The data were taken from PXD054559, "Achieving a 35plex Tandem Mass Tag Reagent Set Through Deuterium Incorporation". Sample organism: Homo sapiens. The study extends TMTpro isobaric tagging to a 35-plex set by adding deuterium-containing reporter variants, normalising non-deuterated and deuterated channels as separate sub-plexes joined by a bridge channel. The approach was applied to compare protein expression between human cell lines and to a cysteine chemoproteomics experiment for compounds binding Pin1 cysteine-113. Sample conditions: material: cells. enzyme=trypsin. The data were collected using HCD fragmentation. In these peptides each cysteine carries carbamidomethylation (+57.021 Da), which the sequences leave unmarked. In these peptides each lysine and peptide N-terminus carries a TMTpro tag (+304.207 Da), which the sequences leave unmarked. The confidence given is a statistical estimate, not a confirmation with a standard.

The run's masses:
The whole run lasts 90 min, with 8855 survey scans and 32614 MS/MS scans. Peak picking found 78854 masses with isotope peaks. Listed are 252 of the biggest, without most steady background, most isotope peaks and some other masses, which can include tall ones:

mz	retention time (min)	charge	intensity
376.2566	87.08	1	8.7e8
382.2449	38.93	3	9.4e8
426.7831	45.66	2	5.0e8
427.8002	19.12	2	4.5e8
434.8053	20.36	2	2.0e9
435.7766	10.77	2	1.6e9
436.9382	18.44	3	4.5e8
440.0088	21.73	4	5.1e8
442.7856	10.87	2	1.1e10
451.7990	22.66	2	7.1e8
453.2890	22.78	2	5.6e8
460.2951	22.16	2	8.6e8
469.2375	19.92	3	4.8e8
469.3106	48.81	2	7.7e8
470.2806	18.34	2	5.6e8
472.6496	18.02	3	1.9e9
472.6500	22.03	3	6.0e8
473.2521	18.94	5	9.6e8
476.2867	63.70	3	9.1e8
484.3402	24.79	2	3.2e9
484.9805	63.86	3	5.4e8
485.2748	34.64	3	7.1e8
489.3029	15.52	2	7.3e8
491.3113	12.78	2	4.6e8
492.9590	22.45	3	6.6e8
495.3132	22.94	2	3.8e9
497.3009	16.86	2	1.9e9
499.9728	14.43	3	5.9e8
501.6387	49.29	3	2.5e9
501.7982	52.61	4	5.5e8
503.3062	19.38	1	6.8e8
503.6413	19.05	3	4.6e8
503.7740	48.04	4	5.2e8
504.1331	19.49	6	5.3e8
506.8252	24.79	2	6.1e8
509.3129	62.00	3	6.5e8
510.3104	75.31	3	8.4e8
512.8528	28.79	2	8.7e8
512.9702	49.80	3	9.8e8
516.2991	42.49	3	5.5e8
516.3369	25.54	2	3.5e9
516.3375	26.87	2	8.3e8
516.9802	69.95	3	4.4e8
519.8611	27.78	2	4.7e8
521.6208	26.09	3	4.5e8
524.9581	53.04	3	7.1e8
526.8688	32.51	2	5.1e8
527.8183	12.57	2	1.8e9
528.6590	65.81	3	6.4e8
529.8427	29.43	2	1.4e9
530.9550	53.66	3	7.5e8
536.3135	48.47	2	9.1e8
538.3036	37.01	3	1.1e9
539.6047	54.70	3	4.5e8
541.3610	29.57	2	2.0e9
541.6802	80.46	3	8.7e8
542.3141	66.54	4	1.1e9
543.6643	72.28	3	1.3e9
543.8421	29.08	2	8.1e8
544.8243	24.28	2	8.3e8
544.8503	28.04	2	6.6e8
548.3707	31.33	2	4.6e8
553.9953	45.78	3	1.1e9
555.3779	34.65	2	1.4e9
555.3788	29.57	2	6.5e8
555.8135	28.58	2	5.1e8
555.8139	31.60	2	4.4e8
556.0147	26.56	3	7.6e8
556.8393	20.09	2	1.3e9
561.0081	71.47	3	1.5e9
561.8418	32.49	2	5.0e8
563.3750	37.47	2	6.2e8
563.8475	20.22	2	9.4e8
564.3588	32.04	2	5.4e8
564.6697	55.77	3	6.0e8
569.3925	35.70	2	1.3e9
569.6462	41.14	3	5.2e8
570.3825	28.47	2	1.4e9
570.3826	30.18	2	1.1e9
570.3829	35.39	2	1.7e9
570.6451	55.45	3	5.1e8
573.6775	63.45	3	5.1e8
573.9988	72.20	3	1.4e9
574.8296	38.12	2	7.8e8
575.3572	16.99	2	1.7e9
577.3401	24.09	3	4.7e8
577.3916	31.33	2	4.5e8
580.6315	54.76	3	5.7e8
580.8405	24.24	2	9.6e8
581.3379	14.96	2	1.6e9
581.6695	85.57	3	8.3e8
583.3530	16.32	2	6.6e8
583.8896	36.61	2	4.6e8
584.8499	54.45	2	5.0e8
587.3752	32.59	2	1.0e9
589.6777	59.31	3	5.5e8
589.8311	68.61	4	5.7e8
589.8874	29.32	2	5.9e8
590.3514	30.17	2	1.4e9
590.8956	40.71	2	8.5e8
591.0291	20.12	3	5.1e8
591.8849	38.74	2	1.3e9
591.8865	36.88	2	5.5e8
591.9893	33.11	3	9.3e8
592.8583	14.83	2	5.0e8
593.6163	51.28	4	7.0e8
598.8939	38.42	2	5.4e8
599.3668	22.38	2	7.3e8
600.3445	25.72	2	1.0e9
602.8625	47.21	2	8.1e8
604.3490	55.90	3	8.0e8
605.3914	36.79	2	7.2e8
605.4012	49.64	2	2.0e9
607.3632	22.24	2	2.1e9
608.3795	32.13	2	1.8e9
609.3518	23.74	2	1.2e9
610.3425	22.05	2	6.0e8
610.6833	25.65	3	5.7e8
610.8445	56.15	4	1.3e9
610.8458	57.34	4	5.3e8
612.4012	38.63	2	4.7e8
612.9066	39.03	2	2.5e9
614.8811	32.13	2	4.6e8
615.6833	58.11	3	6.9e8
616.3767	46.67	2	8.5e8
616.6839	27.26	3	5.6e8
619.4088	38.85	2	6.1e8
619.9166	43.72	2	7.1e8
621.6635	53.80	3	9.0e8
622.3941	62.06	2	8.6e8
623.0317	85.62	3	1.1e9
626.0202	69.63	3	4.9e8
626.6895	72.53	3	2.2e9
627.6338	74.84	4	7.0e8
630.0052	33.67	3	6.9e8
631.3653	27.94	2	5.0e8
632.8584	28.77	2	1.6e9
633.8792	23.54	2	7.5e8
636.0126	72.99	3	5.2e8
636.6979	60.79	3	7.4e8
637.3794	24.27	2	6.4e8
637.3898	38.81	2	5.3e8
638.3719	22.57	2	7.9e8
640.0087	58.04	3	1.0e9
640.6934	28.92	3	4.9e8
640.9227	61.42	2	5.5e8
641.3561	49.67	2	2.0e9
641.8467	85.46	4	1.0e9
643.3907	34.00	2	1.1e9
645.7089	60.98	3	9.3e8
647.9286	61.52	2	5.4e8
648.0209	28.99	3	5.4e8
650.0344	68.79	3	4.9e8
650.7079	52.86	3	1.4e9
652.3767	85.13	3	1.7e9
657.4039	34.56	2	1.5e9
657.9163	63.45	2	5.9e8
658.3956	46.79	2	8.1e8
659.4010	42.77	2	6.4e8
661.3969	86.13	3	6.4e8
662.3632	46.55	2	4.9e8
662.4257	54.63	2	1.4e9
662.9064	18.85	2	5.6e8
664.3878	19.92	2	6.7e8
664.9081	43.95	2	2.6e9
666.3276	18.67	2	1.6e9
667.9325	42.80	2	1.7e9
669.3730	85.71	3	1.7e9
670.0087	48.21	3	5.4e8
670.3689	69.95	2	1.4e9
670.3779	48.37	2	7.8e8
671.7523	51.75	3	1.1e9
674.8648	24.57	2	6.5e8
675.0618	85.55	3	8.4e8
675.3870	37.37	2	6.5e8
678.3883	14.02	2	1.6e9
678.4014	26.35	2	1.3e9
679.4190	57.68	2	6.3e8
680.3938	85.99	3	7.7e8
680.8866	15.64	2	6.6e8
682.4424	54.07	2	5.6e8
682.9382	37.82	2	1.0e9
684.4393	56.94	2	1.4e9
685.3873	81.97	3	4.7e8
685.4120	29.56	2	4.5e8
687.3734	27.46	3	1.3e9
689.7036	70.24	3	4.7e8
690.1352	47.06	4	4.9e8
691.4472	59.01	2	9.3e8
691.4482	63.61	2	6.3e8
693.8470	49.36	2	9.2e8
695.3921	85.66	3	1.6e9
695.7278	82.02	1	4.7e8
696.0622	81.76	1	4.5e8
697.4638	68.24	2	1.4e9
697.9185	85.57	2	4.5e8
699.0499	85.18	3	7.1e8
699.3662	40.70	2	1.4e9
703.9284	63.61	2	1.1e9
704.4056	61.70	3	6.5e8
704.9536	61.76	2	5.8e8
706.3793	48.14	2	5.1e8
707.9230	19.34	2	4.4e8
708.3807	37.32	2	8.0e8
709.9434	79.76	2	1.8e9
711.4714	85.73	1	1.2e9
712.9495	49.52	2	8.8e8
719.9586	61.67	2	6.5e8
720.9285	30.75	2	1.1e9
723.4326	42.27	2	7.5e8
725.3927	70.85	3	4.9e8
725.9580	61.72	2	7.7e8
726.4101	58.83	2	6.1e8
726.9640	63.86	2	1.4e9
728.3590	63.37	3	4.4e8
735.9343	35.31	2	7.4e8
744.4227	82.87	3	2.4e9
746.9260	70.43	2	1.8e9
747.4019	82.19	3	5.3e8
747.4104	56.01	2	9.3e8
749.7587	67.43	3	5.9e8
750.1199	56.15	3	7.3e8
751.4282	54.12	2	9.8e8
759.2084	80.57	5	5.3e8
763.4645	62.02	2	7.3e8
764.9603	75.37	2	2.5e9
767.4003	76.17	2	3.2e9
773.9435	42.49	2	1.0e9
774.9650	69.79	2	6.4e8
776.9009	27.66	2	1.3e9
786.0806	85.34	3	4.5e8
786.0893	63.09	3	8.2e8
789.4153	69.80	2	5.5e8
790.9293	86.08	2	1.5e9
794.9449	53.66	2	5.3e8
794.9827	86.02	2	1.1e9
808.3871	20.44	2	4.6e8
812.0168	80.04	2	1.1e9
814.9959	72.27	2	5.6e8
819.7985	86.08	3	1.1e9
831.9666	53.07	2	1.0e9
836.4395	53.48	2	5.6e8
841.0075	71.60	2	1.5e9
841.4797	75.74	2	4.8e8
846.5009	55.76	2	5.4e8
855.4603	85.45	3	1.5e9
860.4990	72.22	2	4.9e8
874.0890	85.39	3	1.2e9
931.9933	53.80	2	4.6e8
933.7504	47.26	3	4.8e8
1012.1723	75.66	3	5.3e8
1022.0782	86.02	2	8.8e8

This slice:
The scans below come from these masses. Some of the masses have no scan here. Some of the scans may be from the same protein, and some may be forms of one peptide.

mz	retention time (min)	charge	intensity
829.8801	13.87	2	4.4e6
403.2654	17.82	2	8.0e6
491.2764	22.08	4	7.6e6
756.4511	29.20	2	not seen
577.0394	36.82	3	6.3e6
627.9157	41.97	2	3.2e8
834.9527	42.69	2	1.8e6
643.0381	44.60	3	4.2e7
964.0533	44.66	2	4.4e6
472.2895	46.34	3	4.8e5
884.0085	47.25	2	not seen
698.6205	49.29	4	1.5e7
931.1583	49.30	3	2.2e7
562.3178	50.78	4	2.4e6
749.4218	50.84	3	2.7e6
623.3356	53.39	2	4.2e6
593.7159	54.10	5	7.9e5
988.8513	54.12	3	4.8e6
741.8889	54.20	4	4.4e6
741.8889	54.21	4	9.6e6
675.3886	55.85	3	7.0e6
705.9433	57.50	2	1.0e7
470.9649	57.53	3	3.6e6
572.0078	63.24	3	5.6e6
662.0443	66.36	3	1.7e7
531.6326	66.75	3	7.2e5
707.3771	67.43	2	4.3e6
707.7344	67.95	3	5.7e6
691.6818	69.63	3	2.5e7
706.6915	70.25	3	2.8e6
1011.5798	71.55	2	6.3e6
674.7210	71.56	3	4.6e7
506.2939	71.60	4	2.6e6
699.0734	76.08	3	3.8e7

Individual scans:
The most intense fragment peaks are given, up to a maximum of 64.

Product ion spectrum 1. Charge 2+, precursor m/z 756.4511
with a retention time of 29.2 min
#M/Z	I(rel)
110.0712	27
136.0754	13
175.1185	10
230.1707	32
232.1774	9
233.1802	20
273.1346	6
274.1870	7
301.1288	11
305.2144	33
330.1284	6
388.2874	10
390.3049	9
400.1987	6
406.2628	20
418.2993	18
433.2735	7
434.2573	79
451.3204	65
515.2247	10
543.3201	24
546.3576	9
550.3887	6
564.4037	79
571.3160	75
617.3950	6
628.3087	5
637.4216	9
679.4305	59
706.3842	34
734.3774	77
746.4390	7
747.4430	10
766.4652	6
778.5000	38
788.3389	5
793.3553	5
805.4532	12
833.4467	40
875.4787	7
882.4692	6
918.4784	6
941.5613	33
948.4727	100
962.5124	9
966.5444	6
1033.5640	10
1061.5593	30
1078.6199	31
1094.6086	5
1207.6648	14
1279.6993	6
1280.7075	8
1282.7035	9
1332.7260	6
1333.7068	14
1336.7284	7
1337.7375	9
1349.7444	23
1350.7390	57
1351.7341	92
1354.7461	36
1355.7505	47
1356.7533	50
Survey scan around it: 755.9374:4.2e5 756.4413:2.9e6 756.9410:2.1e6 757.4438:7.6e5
Candidate sequences:
1. IQAEESVK: 90%
Protein: Centrosomal protein of 57 kDa (CEP57, Q86XR8)
Peak annotations: 305.2144 = cleaved tag | 390.3049 = a1+ | 418.2993 = b1+ | 451.3204 = y1+ | 546.3576 = b2+ | 550.3887 = y2+ | 617.3950 = b3+ | 637.4216 = y3+ | 746.4390 = b4+ | 747.4430 = prec-H2O++ | 766.4652 = y4+ | 875.4787 = b5+ | 962.5124 = b6+ | 966.5444 = y6+ | 1094.6086 = y7+

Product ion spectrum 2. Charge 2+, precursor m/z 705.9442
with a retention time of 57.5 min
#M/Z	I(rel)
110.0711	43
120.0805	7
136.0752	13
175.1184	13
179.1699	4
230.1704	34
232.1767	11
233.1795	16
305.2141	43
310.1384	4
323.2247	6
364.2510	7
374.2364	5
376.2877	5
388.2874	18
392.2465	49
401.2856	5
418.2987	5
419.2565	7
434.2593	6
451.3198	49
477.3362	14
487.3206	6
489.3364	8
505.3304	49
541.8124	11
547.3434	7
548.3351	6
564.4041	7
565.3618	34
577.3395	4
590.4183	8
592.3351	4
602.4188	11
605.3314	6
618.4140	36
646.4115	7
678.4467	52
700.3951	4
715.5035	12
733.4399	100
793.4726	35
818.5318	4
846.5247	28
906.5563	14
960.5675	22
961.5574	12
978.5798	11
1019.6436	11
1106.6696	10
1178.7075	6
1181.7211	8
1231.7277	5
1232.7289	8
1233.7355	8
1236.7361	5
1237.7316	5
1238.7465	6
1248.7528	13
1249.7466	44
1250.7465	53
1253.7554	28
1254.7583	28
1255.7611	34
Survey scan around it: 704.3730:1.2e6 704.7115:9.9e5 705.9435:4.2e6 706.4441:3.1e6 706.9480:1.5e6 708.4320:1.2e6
Candidate sequences:
1. SLIDLNK: 90%
2. SLLDLNK: 5%
Protein: Sperm-associated antigen 1 (SPAG1, Q07617) (or a close relative)
Peak annotations (best match): 305.2141 = cleaved tag | 364.2510 = a1+ | 392.2465 = b1+ | 451.3198 = y1+ | 477.3362 = a2+ | 487.3206 = b2-H2O+ | 505.3304 = b2+ | 548.3351 = y2-NH3+ | 565.3618 = y2+ | 590.4183 = a3+ | 618.4140 = b3+ | 678.4467 = y3+ | 733.4399 = b4+ | 793.4726 = y4+ | 818.5318 = a5+ | 846.5247 = b5+ | 906.5563 = y5+ | 960.5675 = b6+ | 1019.6436 = y6+

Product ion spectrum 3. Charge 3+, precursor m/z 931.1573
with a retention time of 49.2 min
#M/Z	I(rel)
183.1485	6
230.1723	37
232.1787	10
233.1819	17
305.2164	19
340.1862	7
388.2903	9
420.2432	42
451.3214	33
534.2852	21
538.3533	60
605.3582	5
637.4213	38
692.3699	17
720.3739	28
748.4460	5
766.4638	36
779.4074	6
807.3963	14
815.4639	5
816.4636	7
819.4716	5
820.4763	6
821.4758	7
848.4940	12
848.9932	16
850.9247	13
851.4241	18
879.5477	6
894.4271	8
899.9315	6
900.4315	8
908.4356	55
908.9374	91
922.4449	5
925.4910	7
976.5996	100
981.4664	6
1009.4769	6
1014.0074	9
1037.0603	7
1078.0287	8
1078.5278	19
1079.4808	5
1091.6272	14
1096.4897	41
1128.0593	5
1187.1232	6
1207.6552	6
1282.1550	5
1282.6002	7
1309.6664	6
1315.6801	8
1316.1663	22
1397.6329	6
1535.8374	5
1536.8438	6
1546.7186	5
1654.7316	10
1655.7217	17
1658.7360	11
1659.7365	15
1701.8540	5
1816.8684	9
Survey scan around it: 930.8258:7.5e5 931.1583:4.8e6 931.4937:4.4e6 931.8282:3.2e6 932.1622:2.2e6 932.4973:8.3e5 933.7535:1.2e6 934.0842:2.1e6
Candidate sequences:
1. DNWSSSDGKDDPIEVSK: 99%
Protein: Nuclear pore complex protein Nup133 (NUP133, Q8WUM0)
Peak annotations: 305.2164 = cleaved tag | 340.1862 = int PIE | 420.2432 = b1+ | 451.3214 = y1+ | 534.2852 = b2+ | 538.3533 = y2+ | 605.3582 = int DGK | 637.4213 = y3+ | 692.3699 = a3+ | 766.4638 = y4+ | 779.4074 = a4+ | 807.3963 = b4+ | 848.4940 = y10++ | 848.9932 = y10++ iso1 | 850.9247 = b10++ | 851.4241 = b10++ iso1 | 879.5477 = y5+ | 894.4271 = b5+ | 899.9315 = b11-NH3++ | 900.4315 = b11-NH3++ iso1 | 908.4356 = b11++ | 908.9374 = b11++ iso1 | 925.4910 = prec-NH3+++ | 976.5996 = y6+ | 981.4664 = b6+ | 1078.0287 = b14++ | 1078.5278 = b14++ iso1 | 1091.6272 = y7+ | 1096.4897 = b7+

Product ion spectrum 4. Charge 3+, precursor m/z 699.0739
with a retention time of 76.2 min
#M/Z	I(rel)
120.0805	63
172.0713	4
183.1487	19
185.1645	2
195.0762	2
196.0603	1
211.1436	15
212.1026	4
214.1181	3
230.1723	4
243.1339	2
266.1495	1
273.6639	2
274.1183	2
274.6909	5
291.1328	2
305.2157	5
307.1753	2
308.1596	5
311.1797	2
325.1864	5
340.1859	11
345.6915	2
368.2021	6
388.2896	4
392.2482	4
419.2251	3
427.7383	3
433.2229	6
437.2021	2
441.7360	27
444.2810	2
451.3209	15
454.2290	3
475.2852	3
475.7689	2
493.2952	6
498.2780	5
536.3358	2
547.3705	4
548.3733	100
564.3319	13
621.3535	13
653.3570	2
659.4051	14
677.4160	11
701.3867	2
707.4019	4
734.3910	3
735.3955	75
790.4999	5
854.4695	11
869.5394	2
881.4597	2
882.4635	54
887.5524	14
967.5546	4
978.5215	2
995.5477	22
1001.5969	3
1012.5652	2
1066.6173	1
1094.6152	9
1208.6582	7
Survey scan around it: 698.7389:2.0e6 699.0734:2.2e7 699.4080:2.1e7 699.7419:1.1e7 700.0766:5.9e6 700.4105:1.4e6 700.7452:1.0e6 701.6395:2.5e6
Candidate sequences:
1. STAGNFLVNPLEPK: 99%
Protein: SRSF protein kinase 1 (SRPK1, Q96SB4)
Peak annotations: 120.0805 = Imm-F | 172.0713 = int GN | 183.1487 = int PL-CO | 211.1436 = int PL | 212.1026 = int NP | 214.1181 = int VN | 243.1339 = int LE | 274.6909 = y2++ | 305.2157 = cleaved tag | 325.1864 = int NPL | 340.1859 = int PLE | 392.2482 = b1+ | 444.2810 = y5++ | 451.3209 = y1+ | 454.2290 = int NPLE | 475.2852 = b2-H2O+ | 493.2952 = b2+ | 536.3358 = a3+ | 548.3733 = y2+ | 564.3319 = b3+ | 621.3535 = b4+ | 659.4051 = y3-H2O+ | 677.4160 = y3+ | 707.4019 = a5+ | 735.3955 = b5+ | 790.4999 = y4+ | 854.4695 = a6+ | 869.5394 = y5-H2O+ | 882.4635 = b6+ | 887.5524 = y5+ | 967.5546 = a7+ | 978.5215 = b7-NH3+ | 995.5477 = b7+ | 1001.5969 = y6+ | 1066.6173 = a8+ | 1094.6152 = b8+ | 1208.6582 = b9+

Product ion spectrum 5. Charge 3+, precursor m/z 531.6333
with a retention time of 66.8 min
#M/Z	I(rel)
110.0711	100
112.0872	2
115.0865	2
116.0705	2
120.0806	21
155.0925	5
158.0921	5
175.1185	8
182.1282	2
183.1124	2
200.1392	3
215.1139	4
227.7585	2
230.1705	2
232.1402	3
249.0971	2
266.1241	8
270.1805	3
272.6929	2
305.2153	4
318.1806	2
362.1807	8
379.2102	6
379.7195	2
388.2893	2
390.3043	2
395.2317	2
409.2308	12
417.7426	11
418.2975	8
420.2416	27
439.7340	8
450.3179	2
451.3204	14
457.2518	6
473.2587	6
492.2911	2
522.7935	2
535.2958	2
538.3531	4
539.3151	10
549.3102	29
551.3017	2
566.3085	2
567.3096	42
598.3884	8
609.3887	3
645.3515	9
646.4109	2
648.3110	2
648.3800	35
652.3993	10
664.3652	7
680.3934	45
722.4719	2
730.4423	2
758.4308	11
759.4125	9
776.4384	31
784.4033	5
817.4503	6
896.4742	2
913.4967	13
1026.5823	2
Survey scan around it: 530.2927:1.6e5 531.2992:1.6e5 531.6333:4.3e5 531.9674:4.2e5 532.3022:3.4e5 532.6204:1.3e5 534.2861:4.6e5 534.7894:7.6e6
Candidate sequences:
1. DFIHQVGLFGR: 99%
Protein: Nuclear pore complex protein Nup133 (NUP133, Q8WUM0)
Peak annotations: 110.0711 = Imm-H | 112.0872 = Imm-R-NH3 | 120.0806 = Imm-F | 158.0921 = y1-NH3+ | 175.1185 = y1+ | 215.1139 = y2-NH3+ | 232.1402 = y2+ | 266.1241 = int HQ | 270.1805 = int VGL | 305.2153 = cleaved tag | 318.1806 = int GLF | 362.1807 = y3-NH3+ | 379.2102 = y3+ | 409.2308 = b4++ | 420.2416 = b1+ | 457.2518 = y8++ | 473.2587 = b5++ | 492.2911 = y4+ | 522.7935 = b6++ | 539.3151 = a2+ | 549.3102 = y5+ | 551.3017 = b7++ | 567.3096 = b2+ | 648.3800 = y6+ | 652.3993 = a3+ | 680.3934 = b3+ | 759.4125 = y7-NH3+ | 776.4384 = y7+ | 817.4503 = b4+ | 896.4742 = y8-NH3+ | 913.4967 = y8+ | 1026.5823 = y9+

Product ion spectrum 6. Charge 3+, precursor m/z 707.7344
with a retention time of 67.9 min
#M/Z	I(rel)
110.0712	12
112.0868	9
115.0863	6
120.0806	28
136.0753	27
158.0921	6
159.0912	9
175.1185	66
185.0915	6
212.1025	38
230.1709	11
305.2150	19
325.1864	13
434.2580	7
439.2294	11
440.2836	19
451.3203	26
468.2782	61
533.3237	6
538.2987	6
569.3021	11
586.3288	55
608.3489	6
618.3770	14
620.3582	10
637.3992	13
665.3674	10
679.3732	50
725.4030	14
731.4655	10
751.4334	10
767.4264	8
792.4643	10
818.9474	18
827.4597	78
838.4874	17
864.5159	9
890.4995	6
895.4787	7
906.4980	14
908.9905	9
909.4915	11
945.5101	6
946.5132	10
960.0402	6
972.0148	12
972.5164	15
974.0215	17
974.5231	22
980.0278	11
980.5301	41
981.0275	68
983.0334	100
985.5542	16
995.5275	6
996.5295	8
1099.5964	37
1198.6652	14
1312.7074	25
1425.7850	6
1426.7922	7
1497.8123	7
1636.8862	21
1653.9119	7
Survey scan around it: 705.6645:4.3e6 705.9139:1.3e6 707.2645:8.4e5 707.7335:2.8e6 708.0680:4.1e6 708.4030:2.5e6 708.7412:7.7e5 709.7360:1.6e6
Candidate sequences:
1. YPNINVNFLRPSQVR: 90%
Protein: [F-actin]-monooxygenase MICAL3 (MICAL3, Q7RTP6)
Peak annotations: 112.0868 = Imm-R-NH3 | 120.0806 = Imm-F | 136.0753 = Imm-Y | 158.0921 = y1-NH3+ | 175.1185 = y1+ | 185.0915 = int PS | 212.1025 = int PN | 305.2150 = cleaved tag | 325.1864 = int PNI | 439.2294 = int PNIN | 440.2836 = a1+ | 468.2782 = b1+ | 538.2987 = int PNINV | 569.3021 = y5-NH3+ | 586.3288 = y5+ | 608.3489 = y10++ | 665.3674 = y11++ | 679.3732 = b3+ | 725.4030 = y6-NH3+ | 818.9474 = y14-NH3++ | 827.4597 = y14++ | 838.4874 = y7-NH3+ | 906.4980 = b5+ | 985.5542 = y8-NH3+ | 1099.5964 = y9-NH3+ | 1198.6652 = y10-NH3+ | 1312.7074 = y11-NH3+ | 1425.7850 = y12-NH3+ | 1426.7922 = y12-NH3+ iso1 | 1636.8862 = y14-NH3+ | 1653.9119 = y14+

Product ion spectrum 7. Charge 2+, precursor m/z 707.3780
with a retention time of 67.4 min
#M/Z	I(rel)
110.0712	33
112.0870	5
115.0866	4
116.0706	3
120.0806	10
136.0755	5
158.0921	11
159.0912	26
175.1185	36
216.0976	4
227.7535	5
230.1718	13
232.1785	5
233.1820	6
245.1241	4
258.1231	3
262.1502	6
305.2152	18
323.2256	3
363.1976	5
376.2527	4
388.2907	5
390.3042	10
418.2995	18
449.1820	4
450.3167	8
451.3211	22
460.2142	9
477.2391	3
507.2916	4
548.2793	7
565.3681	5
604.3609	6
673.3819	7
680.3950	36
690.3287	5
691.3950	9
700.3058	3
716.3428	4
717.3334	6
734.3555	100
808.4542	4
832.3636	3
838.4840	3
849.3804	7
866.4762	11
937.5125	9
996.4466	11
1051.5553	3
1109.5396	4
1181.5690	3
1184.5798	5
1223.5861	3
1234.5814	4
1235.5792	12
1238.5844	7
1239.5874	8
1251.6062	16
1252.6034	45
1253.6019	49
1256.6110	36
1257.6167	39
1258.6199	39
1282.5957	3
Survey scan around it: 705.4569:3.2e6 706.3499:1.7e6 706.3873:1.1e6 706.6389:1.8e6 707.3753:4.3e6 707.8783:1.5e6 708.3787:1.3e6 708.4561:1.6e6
Candidate sequences:
1. LFDWANTSR: 99%
Protein: ATPase family AAA domain-containing protein 3A (ATAD3A, Q9NVI7) (or a close relative)
Peak annotations: 112.0870 = Imm-R-NH3 | 120.0806 = Imm-F | 158.0921 = y1-NH3+ | 159.0912 = Imm-W | 175.1185 = y1+ | 216.0976 = int NT | 245.1241 = y2-NH3+ | 258.1231 = int WA | 262.1502 = y2+ | 305.2152 = cleaved tag | 363.1976 = y3+ | 390.3042 = a1+ | 418.2995 = b1+ | 449.1820 = int FDW | 460.2142 = y4-NH3+ | 477.2391 = y4+ | 548.2793 = y5+ | 565.3681 = b2+ | 680.3950 = b3+ | 716.3428 = y6-H2O+ | 717.3334 = y6-NH3+ | 734.3555 = y6+ | 832.3636 = y7-NH3+ | 849.3804 = y7+ | 866.4762 = b4+ | 937.5125 = b5+ | 996.4466 = y8+ | 1051.5553 = b6+

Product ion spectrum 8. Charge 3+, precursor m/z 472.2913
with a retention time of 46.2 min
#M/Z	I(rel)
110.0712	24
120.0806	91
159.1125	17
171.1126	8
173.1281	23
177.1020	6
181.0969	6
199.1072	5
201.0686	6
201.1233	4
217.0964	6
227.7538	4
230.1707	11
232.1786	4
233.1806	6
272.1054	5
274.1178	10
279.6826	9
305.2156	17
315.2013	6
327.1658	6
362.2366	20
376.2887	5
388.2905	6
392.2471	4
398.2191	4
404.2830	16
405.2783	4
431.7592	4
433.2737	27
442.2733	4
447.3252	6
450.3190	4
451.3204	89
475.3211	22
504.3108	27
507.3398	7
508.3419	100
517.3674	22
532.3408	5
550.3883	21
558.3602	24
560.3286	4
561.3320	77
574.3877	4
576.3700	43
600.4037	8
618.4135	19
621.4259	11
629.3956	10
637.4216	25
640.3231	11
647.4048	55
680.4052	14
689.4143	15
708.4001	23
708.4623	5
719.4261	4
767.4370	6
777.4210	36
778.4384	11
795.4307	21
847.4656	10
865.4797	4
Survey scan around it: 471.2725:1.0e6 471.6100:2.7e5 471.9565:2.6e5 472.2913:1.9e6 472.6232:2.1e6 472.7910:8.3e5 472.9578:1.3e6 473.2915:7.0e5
Candidate sequences:
1. GITAMSVK: 99%
Protein: Meiotic nuclear division protein 1 homolog (MND1, Q9BWT6)
Peak annotations: 305.2156 = cleaved tag | 362.2366 = b1+ | 447.3252 = a2+ | 451.3204 = y1+ | 475.3211 = b2+ | 550.3883 = y2+ | 558.3602 = b3-H2O+ | 576.3700 = b3+ | 629.3956 = b4-H2O+ | 637.4216 = y3+ | 647.4048 = b4+ | 847.4656 = b6-H2O+ | 865.4797 = b6+

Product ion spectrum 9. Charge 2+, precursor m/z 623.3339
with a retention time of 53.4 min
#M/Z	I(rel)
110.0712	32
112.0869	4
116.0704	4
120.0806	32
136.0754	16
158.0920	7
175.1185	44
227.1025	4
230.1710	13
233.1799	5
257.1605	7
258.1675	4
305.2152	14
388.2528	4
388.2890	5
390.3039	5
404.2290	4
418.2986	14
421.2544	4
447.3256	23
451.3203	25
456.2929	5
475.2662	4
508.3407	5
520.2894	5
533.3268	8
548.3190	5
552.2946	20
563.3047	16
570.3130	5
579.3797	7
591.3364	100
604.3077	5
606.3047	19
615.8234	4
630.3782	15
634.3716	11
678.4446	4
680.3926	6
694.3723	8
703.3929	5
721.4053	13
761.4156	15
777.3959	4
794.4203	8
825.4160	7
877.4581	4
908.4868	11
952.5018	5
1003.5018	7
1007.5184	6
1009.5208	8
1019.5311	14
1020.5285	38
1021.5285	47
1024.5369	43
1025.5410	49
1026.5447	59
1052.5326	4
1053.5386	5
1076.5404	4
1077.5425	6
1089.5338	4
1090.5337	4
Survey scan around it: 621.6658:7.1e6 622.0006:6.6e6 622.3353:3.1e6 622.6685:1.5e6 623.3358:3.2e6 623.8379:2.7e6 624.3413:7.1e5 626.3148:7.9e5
Candidate sequences:
1. M[Oxidation]IEMFVR: 99%
Protein: BRISC and BRCA1-A complex member 1 (BABAM1, Q9NWV8)
Peak annotations: 112.0869 = Imm-R-NH3 | 120.0806 = Imm-F | 158.0920 = y1-NH3+ | 175.1185 = y1+ | 257.1605 = y2-NH3+ | 305.2152 = cleaved tag | 404.2290 = y3-NH3+ | 421.2544 = y3+ | 552.2946 = y4+ | 591.3364 = prec-CH4SO++ | 630.3782 = b3-CH4SO+ | 694.3723 = b3+ | 761.4156 = b4-CH4SO+ | 777.3959 = y6-NH3+ | 794.4203 = y6+ | 825.4160 = b4+ | 908.4868 = b5-CH4SO+ | 1053.5386 = b6-H2O+

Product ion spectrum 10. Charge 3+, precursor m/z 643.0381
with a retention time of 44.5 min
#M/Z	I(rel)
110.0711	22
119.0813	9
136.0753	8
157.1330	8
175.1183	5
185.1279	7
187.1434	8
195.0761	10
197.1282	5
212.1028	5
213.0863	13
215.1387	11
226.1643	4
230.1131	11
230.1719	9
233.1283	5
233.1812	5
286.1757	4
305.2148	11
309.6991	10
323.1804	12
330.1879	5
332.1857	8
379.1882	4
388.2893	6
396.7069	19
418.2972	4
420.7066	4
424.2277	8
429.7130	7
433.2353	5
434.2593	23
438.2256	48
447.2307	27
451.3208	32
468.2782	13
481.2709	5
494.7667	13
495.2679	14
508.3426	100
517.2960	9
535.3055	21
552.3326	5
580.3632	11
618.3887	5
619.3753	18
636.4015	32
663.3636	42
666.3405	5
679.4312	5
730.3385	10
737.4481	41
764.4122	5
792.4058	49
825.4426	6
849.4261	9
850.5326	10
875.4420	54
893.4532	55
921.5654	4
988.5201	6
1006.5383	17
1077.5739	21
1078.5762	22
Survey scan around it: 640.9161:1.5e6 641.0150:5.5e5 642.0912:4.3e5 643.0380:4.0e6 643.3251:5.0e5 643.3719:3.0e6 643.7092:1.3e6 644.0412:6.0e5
Candidate sequences:
1. ETQETLALTQGK: 99%
Protein: Liprin-alpha-1 (PPFIA1, Q13136)
Peak annotations: 157.1330 = int LA-CO | 185.1279 = int LA | 187.1434 = int TL-CO | 197.1282 = int TL-H2O | 212.1028 = int TQ-H2O | 215.1387 = int TL | 226.1643 = y1++ | 230.1131 = int TQ | 286.1757 = int TLA | 305.2148 = cleaved tag | 434.2593 = b1+ | 451.3208 = y1+ | 508.3426 = y2+ | 517.2960 = b2-H2O+ | 535.3055 = b2+ | 618.3887 = y3-H2O+ | 619.3753 = y3-NH3+ | 636.4015 = y3+ | 663.3636 = b3+ | 737.4481 = y4+ | 764.4122 = a4+ | 792.4058 = b4+ | 850.5326 = y5+ | 875.4420 = b5-H2O+ | 893.4532 = b5+ | 921.5654 = y6+ | 988.5201 = b6-H2O+ | 1006.5383 = b6+ | 1077.5739 = b7+ | 1078.5762 = b7+ iso1

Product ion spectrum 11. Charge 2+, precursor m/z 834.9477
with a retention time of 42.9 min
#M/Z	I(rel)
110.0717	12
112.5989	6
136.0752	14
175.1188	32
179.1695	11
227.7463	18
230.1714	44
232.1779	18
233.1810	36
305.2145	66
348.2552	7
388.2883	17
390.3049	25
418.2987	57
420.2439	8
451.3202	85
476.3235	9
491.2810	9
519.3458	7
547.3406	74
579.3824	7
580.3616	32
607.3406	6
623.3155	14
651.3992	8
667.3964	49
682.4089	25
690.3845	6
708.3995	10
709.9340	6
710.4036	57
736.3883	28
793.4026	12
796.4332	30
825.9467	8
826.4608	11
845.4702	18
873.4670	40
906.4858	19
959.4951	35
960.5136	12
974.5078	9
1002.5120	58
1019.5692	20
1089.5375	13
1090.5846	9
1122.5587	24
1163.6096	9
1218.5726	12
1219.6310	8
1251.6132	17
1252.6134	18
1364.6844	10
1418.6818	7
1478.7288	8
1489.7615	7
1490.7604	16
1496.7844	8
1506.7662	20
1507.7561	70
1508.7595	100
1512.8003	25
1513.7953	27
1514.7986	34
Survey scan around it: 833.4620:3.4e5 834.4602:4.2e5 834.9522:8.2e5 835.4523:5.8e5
Candidate sequences:
1. LEYYESEK: 90%
Protein: Insulin receptor substrate 2 (IRS2, Q9Y4H2)
Peak annotations: 136.0752 = Imm-Y | 305.2145 = cleaved tag | 390.3049 = a1+ | 418.2987 = b1+ | 451.3202 = y1+ | 519.3458 = a2+ | 547.3406 = b2+ | 580.3616 = y2+ | 667.3964 = y3+ | 682.4089 = a3+ | 710.4036 = b3+ | 796.4332 = y4+ | 825.9467 = prec-H2O++ | 845.4702 = a4+ | 873.4670 = b4+ | 959.4951 = y5+ | 974.5078 = a5+ | 1002.5120 = b5+ | 1089.5375 = b6+ | 1122.5587 = y6+ | 1218.5726 = b7+ | 1251.6132 = y7+ | 1252.6134 = y7+ iso1

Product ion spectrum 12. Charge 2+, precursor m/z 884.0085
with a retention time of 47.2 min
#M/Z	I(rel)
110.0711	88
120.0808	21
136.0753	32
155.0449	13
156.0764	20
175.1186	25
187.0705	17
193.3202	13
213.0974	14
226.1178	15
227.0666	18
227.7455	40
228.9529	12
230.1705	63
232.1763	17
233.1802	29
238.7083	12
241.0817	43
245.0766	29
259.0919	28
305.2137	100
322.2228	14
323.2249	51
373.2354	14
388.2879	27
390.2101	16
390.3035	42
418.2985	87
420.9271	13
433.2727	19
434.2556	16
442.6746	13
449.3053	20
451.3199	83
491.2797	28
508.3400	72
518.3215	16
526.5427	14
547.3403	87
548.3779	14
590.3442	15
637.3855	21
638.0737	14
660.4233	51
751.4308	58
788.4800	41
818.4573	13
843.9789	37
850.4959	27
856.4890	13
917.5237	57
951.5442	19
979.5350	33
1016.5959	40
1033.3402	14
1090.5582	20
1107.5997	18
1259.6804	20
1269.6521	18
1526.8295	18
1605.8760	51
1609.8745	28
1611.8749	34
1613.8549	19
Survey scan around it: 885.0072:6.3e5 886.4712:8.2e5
Candidate sequences:
1. IEIQEVNEGK: 99%
Protein: Sperm-associated antigen 1 (SPAG1, Q07617)
Peak annotations: 305.2137 = cleaved tag | 390.3035 = a1+ | 418.2985 = b1+ | 451.3199 = y1+ | 508.3400 = y2+ | 547.3403 = b2+ | 637.3855 = y3+ | 660.4233 = b3+ | 751.4308 = y4+ | 788.4800 = b4+ | 850.4959 = y5+ | 917.5237 = b5+ | 979.5350 = y6+ | 1016.5959 = b6+ | 1090.5582 = y7-NH3+ | 1107.5997 = y7+ | 1259.6804 = b8+

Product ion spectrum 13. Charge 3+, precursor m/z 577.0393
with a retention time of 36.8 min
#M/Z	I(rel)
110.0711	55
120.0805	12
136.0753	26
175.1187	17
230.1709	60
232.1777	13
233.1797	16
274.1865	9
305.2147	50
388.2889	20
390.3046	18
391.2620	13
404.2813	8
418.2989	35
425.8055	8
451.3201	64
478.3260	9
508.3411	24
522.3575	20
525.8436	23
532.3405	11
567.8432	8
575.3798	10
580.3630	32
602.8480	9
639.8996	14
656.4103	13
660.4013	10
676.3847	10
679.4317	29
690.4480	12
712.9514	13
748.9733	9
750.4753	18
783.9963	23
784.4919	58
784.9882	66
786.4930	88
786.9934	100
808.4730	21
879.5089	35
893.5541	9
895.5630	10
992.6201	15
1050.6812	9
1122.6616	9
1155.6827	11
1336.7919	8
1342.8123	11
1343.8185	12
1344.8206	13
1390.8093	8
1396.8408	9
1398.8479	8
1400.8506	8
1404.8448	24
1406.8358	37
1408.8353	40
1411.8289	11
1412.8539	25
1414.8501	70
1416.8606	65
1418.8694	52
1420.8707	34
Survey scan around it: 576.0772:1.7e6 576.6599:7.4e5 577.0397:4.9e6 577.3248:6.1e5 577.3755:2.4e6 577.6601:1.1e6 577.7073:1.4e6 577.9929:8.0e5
Candidate sequences:
1. LKAEVEK: 99%
Protein: Meiotic nuclear division protein 1 homolog (MND1, Q9BWT6) (or a close relative)
Peak annotations: 305.2147 = cleaved tag | 390.3046 = a1+ | 418.2989 = b1+ | 425.8055 = b2++ | 451.3201 = y1+ | 525.8436 = b4++ | 575.3798 = b5++ | 580.3630 = y2+ | 639.8996 = b6++ | 656.4103 = y6++ | 679.4317 = y3+ | 808.4730 = y4+ | 879.5089 = y5+ | 1050.6812 = b4+

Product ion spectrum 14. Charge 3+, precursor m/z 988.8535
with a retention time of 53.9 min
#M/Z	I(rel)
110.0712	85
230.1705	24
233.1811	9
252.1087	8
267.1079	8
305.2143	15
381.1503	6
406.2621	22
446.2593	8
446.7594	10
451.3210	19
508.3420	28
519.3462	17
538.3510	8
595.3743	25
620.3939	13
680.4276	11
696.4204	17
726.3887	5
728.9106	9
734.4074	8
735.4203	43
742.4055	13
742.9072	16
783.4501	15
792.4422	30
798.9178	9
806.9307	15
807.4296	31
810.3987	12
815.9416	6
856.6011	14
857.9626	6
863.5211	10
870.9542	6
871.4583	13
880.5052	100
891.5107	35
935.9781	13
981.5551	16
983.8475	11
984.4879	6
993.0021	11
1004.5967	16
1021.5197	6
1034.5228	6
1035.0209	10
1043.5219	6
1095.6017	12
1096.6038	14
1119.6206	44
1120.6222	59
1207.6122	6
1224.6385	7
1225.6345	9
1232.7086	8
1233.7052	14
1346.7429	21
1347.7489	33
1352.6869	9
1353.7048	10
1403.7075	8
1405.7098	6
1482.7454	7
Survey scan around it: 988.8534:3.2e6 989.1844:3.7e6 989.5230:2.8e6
Candidate sequences:
1. TLTDGVLDINHEQENTPSTSGK: 99%
Protein: Liprin-alpha-1 (PPFIA1, Q13136)
Peak annotations: 110.0712 = Imm-H | 252.1087 = int NH | 267.1079 = int HE | 305.2143 = cleaved tag | 381.1503 = int NHE | 406.2621 = b1+ | 451.3210 = y1+ | 508.3420 = y2+ | 519.3462 = b2+ | 595.3743 = y3+ | 620.3939 = b3+ | 696.4204 = y4+ | 735.4203 = b4+ | 742.4055 = b11++ | 742.9072 = b11++ iso1 | 783.4501 = y5+ | 792.4422 = b5+ | 806.9307 = b12++ | 863.5211 = a6+ | 870.9542 = b13++ | 871.4583 = b13++ iso1 | 880.5052 = y6+ | 891.5107 = b6+ | 981.5551 = y7+ | 1004.5967 = b7+ | 1095.6017 = y8+ | 1096.6038 = y8+ iso1 | 1119.6206 = b8+ | 1120.6222 = b8+ iso1 | 1207.6122 = y9-NH3+ | 1224.6385 = y9+ | 1225.6345 = y9+ iso1 | 1232.7086 = b9+ | 1346.7429 = b10+ | 1347.7489 = b10+ iso1 | 1352.6869 = y10+

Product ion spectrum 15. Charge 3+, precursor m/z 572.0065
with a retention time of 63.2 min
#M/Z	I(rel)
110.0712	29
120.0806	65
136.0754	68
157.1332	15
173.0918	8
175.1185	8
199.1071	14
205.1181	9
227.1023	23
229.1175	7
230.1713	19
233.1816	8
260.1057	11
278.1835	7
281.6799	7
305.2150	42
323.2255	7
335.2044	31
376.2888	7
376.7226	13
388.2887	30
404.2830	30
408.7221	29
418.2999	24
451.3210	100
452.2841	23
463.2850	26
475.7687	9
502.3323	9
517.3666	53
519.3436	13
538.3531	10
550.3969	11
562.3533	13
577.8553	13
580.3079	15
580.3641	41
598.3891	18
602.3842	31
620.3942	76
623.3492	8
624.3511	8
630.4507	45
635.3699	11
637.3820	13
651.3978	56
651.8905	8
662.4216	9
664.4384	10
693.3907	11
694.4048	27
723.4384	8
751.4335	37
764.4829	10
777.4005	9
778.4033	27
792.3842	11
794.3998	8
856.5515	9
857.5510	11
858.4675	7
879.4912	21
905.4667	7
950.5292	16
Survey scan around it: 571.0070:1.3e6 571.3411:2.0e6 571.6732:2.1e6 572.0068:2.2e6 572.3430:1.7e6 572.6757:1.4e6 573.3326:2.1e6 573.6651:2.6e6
Candidate sequences:
1. LTTMQALAEK: 99%
Protein: Centrosomal protein of 57 kDa (CEP57, Q86XR8)
Peak annotations: 281.6799 = y2-H2O++ | 305.2150 = cleaved tag | 418.2999 = b1+ | 451.3210 = y1+ | 519.3436 = b2+ | 562.3533 = y2-H2O+ | 580.3641 = y2+ | 602.3842 = b3-H2O+ | 620.3942 = b3+ | 651.3978 = y3+ | 723.4384 = a4+ | 751.4335 = b4+ | 764.4829 = y4+ | 879.4912 = b5+ | 950.5292 = b6+

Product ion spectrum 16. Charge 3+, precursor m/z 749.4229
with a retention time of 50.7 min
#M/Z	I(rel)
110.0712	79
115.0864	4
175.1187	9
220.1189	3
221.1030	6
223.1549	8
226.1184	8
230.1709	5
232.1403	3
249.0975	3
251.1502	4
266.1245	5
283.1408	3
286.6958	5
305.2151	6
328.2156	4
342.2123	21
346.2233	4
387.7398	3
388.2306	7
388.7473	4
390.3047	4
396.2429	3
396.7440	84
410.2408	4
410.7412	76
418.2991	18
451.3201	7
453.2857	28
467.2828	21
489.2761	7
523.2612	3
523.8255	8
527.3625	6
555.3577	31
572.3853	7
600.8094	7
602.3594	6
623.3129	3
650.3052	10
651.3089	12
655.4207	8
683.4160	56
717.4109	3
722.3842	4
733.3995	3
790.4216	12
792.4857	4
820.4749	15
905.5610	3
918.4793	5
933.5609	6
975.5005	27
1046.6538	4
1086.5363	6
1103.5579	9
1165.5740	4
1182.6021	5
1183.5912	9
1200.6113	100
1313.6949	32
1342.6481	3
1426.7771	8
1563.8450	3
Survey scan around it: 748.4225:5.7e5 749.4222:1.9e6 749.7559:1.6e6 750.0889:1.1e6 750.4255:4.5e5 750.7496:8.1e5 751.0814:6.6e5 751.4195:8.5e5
Candidate sequences:
1. IHQHILPQGQGMLSGIGR: 99%
Protein: Nuclear pore complex protein Nup133 (NUP133, Q8WUM0)
Peak annotations: 110.0712 = Imm-H | 175.1187 = y1+ | 223.1549 = int HI-CO | 226.1184 = int PQ | 232.1403 = y2+ | 251.1502 = int HI | 266.1245 = int HQ | 283.1408 = int PQG | 305.2151 = cleaved tag | 342.2123 = b3++ | 390.3047 = a1+ | 410.7412 = b4++ | 418.2991 = b1+ | 467.2828 = b5++ | 489.2761 = y5+ | 523.8255 = b6++ | 527.3625 = a2+ | 555.3577 = b2+ | 600.8094 = y12++ | 602.3594 = y6+ | 655.4207 = a3+ | 683.4160 = b3+ | 733.3995 = y7+ | 790.4216 = y8+ | 820.4749 = b4+ | 905.5610 = a5+ | 918.4793 = y9+ | 933.5609 = b5+ | 975.5005 = y10+ | 1046.6538 = b6+ | 1086.5363 = y11-NH3+ | 1103.5579 = y11+ | 1182.6021 = y12-H2O+ | 1183.5912 = y12-NH3+ | 1200.6113 = y12+ | 1313.6949 = y13+ | 1426.7771 = y14+ | 1563.8450 = y15+

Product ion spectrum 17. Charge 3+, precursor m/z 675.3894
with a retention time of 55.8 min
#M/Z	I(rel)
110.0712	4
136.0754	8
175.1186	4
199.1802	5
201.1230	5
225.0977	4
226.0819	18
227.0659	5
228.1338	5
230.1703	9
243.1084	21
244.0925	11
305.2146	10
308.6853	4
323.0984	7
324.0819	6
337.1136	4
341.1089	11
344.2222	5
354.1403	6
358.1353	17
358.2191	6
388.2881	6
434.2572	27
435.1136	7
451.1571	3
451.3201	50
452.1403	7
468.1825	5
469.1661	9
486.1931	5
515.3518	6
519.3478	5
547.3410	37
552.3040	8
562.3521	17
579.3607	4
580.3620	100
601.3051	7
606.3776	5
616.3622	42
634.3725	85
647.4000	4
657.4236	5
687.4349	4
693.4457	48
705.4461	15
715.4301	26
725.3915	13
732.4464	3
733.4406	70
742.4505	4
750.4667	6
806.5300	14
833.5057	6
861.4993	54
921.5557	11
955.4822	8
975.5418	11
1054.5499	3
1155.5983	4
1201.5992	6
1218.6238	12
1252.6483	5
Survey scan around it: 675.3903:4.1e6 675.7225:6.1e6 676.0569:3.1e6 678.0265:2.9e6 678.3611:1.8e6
Candidate sequences:
1. ELSVQNQDLIEK: 99%
Protein: Centrosomal protein of 85 kDa (CEP85, Q6P2H3)
Peak annotations: 201.1230 = int LS | 228.1338 = int VQ | 243.1084 = int QN | 244.0925 = int QD | 305.2146 = cleaved tag | 358.1353 = int NQD | 434.2572 = b1+ | 451.3201 = y1+ | 486.1931 = int QNQD | 519.3478 = a2+ | 547.3410 = b2+ | 562.3521 = y2-H2O+ | 580.3620 = y2+ | 606.3776 = a3+ | 616.3622 = b3-H2O+ | 634.3725 = b3+ | 693.4457 = y3+ | 705.4461 = a4+ | 715.4301 = b4-H2O+ | 733.4406 = b4+ | 806.5300 = y4+ | 833.5057 = a5+ | 861.4993 = b5+ | 921.5557 = y5+ | 975.5418 = b6+ | 1201.5992 = b8-NH3+ | 1218.6238 = b8+

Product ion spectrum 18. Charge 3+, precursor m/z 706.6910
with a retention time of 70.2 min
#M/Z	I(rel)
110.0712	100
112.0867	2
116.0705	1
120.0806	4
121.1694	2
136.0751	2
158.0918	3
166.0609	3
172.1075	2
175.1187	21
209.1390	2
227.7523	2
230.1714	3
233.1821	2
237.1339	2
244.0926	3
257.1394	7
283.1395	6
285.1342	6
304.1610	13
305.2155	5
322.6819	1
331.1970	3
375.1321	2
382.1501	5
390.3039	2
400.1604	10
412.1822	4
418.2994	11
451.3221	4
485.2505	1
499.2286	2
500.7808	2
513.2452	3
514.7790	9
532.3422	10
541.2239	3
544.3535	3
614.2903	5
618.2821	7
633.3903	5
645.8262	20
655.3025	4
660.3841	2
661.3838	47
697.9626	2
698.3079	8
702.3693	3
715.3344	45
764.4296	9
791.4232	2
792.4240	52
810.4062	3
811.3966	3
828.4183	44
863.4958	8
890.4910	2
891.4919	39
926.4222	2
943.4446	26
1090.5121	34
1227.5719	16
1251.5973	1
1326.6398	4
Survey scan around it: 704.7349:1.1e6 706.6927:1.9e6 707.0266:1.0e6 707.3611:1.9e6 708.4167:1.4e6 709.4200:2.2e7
Candidate sequences:
1. INEMVHFDLPGQEER: 99%
Protein: ATPase family AAA domain-containing protein 3A (ATAD3A, Q9NVI7)
Peak annotations: 110.0712 = Imm-H | 112.0867 = Imm-R-NH3 | 120.0806 = Imm-F | 158.0918 = y1-NH3+ | 175.1187 = y1+ | 209.1390 = int VH-CO | 237.1339 = int VH | 244.0926 = int NE | 257.1394 = int HF-CO | 283.1395 = int PGQ | 285.1342 = int HF | 304.1610 = y2+ | 305.2155 = cleaved tag | 375.1321 = int NEM | 390.3039 = a1+ | 400.1604 = int HFD | 412.1822 = int PGQE | 418.2994 = b1+ | 499.2286 = int VHFD | 513.2452 = int HFDL | 514.7790 = b6++ | 532.3422 = b2+ | 541.2239 = int PGQEE | 614.2903 = y10++ | 618.2821 = y5+ | 633.3903 = a3+ | 645.8262 = b8++ | 661.3838 = b3+ | 698.3079 = y6-NH3+ | 702.3693 = b9++ | 715.3344 = y6+ | 764.4296 = a4+ | 792.4240 = b4+ | 810.4062 = y7-H2O+ | 811.3966 = y7-NH3+ | 828.4183 = y7+ | 863.4958 = a5+ | 891.4919 = b5+ | 926.4222 = y8-NH3+ | 943.4446 = y8+ | 1090.5121 = y9+ | 1227.5719 = y10+ | 1326.6398 = y11+

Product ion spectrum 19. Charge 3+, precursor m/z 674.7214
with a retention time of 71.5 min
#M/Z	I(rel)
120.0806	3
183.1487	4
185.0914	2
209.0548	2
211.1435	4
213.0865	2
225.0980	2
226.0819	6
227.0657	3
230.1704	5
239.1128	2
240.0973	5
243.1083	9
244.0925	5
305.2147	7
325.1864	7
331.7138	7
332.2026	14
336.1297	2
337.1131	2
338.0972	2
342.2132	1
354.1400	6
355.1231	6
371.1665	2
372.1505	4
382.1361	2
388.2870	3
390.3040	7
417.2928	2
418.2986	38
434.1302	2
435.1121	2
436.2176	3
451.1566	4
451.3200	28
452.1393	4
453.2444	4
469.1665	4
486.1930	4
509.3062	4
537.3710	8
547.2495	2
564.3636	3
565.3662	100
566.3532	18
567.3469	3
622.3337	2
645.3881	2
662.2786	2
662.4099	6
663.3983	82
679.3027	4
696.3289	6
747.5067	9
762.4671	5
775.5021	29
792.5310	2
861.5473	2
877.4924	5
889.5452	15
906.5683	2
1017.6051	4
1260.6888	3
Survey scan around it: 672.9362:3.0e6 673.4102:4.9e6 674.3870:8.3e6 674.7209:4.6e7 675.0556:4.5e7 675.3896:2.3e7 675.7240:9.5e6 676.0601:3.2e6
Candidate sequences:
1. LFPLNQQDVPDK: 99%
Protein: Translation initiation factor eIF2B subunit alpha (EIF2B1, Q14232)
Peak annotations: 120.0806 = Imm-F | 183.1487 = int PL-CO | 185.0914 = int PD-CO | 211.1435 = int PL | 213.0865 = int PD | 243.1083 = int NQ | 244.0925 = int QD | 305.2147 = cleaved tag | 325.1864 = int PLN | 332.2026 = y3++ | 371.1665 = int NQQ | 372.1505 = int QQD | 390.3040 = a1+ | 418.2986 = b1+ | 451.3200 = y1+ | 453.2444 = int PLNQ | 486.1930 = int NQQD | 537.3710 = a2+ | 565.3662 = b2+ | 645.3881 = y3-H2O+ | 663.3983 = y3+ | 696.3289 = int PLNQQD | 747.5067 = a4+ | 762.4671 = y4+ | 775.5021 = b4+ | 861.5473 = a5+ | 877.4924 = y5+ | 889.5452 = b5+ | 1017.6051 = b6+ | 1260.6888 = b8+

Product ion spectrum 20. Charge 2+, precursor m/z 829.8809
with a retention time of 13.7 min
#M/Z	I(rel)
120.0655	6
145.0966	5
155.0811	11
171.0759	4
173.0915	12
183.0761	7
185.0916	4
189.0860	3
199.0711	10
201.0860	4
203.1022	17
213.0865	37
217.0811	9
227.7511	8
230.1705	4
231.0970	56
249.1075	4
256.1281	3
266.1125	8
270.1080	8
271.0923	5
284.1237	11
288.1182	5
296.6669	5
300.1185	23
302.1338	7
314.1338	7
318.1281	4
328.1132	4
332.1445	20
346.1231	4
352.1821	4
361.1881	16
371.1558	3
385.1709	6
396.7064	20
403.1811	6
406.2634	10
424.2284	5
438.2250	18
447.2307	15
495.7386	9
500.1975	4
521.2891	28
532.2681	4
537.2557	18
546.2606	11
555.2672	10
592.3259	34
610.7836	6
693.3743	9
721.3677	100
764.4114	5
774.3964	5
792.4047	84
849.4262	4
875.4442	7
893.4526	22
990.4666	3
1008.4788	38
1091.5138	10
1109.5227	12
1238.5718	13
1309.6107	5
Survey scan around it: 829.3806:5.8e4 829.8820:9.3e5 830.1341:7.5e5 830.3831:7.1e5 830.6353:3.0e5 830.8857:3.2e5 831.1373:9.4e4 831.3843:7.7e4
Candidate sequences:
1. TDAEATDTEATET: 99%
Protein: Small ribosomal subunit protein bS16m (MRPS16, Q9Y3D3)
Peak annotations: 120.0655 = y1+ | 145.0966 = int AT-CO | 155.0811 = int AT-H2O | 173.0915 = int AT | 183.0761 = int AE-H2O | 189.0860 = int TD-CO | 199.0711 = int TD-H2O | 201.0860 = int AE | 217.0811 = int TD | 231.0970 = y2-H2O+ | 249.1075 = y2+ | 270.1080 = int ATD-H2O | 284.1237 = int EAT-H2O | 288.1182 = int ATD | 300.1185 = int TDT-H2O | 302.1338 = int EAT | 318.1281 = int TDT | 328.1132 = int DTE-H2O | 332.1445 = y3-H2O+ | 346.1231 = int DTE | 403.1811 = y4-H2O+ | 406.2634 = b1+ | 521.2891 = b2+ | 592.3259 = b3+ | 693.3743 = a4+ | 721.3677 = b4+ | 764.4114 = a5+ | 774.3964 = b5-H2O+ | 792.4047 = b5+ | 875.4442 = b6-H2O+ | 893.4526 = b6+ | 990.4666 = b7-H2O+ | 1008.4788 = b7+ | 1091.5138 = b8-H2O+ | 1109.5227 = b8+ | 1238.5718 = b9+ | 1309.6107 = b10+

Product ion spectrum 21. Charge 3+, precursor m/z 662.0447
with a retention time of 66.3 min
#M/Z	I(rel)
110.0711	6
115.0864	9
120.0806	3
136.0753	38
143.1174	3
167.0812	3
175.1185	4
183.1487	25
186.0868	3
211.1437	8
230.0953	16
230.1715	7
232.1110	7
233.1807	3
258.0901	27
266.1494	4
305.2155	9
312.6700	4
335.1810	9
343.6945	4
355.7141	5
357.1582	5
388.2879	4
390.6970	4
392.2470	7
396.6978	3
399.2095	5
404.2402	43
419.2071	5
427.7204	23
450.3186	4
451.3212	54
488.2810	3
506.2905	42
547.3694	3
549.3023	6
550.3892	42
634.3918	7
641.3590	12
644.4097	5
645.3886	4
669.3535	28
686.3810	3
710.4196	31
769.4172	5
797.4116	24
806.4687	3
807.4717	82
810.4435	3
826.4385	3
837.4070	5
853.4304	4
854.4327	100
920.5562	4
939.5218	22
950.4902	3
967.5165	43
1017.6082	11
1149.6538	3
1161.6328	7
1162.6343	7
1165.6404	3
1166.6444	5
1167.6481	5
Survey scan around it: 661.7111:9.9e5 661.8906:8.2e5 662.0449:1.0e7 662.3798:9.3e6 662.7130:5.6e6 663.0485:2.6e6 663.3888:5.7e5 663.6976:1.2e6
Candidate sequences:
1. SNYQGLPLPCVK: 99%
Protein: SRSF protein kinase 1 (SRPK1, Q96SB4)
Peak annotations: 136.0753 = Imm-Y | 183.1487 = int LP-CO | 186.0868 = int QG | 211.1437 = int LP | 230.0953 = int PC-CO | 258.0901 = int PC | 305.2155 = cleaved tag | 355.7141 = y3++ | 357.1582 = int PCV | 392.2470 = b1+ | 404.2402 = y4++ | 451.3212 = y1+ | 488.2810 = b2-H2O+ | 506.2905 = b2+ | 550.3892 = y2+ | 641.3590 = a3+ | 669.3535 = b3+ | 710.4196 = y3+ | 769.4172 = a4+ | 797.4116 = b4+ | 807.4717 = y4+ | 826.4385 = a5+ | 837.4070 = b5-NH3+ | 854.4327 = b5+ | 920.5562 = y5+ | 939.5218 = a6+ | 950.4902 = b6-NH3+ | 967.5165 = b6+ | 1017.6082 = y6+

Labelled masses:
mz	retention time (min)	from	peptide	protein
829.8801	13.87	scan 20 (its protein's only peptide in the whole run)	TDAEATDTEATET	MRPS16 (rests on one peptide)
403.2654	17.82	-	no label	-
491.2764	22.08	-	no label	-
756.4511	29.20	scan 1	IQAEESVK	CEP57
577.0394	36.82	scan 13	LKAEVEK	MND1 (or a close relative)
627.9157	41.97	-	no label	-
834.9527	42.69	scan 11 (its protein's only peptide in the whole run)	LEYYESEK	IRS2 (rests on one peptide)
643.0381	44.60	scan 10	ETQETLALTQGK	PPFIA1
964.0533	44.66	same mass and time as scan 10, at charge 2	ETQETLALTQGK	PPFIA1
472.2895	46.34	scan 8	GITAMSVK	MND1
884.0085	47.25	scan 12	IEIQEVNEGK	SPAG1
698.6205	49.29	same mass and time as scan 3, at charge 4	DNWSSSDGKDDPIEVSK	NUP133
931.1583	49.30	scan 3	DNWSSSDGKDDPIEVSK	NUP133
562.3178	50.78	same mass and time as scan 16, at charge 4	IHQHILPQGQGMLSGIGR	NUP133
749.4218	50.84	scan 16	IHQHILPQGQGMLSGIGR	NUP133
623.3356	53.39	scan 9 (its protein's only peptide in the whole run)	M[Oxidation]IEMFVR	BABAM1 (rests on one peptide)
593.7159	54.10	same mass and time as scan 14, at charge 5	TLTDGVLDINHEQENTPSTSGK	PPFIA1
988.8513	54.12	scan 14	TLTDGVLDINHEQENTPSTSGK	PPFIA1
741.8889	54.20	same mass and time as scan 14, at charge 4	TLTDGVLDINHEQENTPSTSGK	PPFIA1
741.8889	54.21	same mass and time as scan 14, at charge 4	TLTDGVLDINHEQENTPSTSGK	PPFIA1
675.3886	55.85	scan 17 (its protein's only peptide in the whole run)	ELSVQNQDLIEK	CEP85 (rests on one peptide)
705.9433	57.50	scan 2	SLIDLNK	SPAG1 (or a close relative)
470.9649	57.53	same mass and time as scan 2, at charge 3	SLIDLNK	SPAG1 (or a close relative)
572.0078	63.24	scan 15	LTTMQALAEK	CEP57
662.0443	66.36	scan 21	SNYQGLPLPCVK	SRPK1
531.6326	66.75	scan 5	DFIHQVGLFGR	NUP133
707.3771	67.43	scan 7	LFDWANTSR	ATAD3A (or a close relative)
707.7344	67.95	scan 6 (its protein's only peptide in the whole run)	YPNINVNFLRPSQVR	MICAL3 (rests on one peptide)
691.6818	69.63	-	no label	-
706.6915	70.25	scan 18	INEMVHFDLPGQEER	ATAD3A
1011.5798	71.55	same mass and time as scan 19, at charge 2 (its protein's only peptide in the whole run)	LFPLNQQDVPDK	EIF2B1 (rests on one peptide)
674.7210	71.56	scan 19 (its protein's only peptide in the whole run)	LFPLNQQDVPDK	EIF2B1 (rests on one peptide)
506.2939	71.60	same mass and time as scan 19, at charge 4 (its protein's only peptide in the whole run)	LFPLNQQDVPDK	EIF2B1 (rests on one peptide)
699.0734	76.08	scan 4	STAGNFLVNPLEPK	SRPK1

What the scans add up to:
- Scans 1 and 15: 2 peptides of Centrosomal protein of 57 kDa (CEP57, Q86XR8). These scans cover residues 88-95 and 199-208 of its 500 residues.
- Scans 2 and 12: 2 peptides of Sperm-associated antigen 1 (SPAG1, Q07617). These scans cover residues 710-716 and 756-765 of its 926 residues. 1 of the peptides could also come from a close relative.
- Scans 3, 5 and 16: 3 peptides of Nuclear pore complex protein Nup133 (NUP133, Q8WUM0). These scans cover residues 240-257, 613-623 and 1081-1097 of its 1156 residues.
- Scans 4 and 21: 2 peptides of SRSF protein kinase 1 (SRPK1, Q96SB4). These scans cover residues 179-190 and 473-486 of its 655 residues.
- Scans 7 and 18: 2 peptides of ATPase family AAA domain-containing protein 3A (ATAD3A, Q9NVI7). These scans cover residues 395-403 and 467-481 of its 586 residues. 1 of the peptides could also come from a close relative.
- Scans 8 and 13: 2 peptides of Meiotic nuclear division protein 1 homolog (MND1, Q9BWT6). These scans cover residues 41-48 and 137-143 of its 205 residues. 1 of the peptides could also come from a close relative.
- Scans 10 and 14: 2 peptides of Liprin-alpha-1 (PPFIA1, Q13136). These scans cover residues 56-67 and 215-236 of its 1202 residues.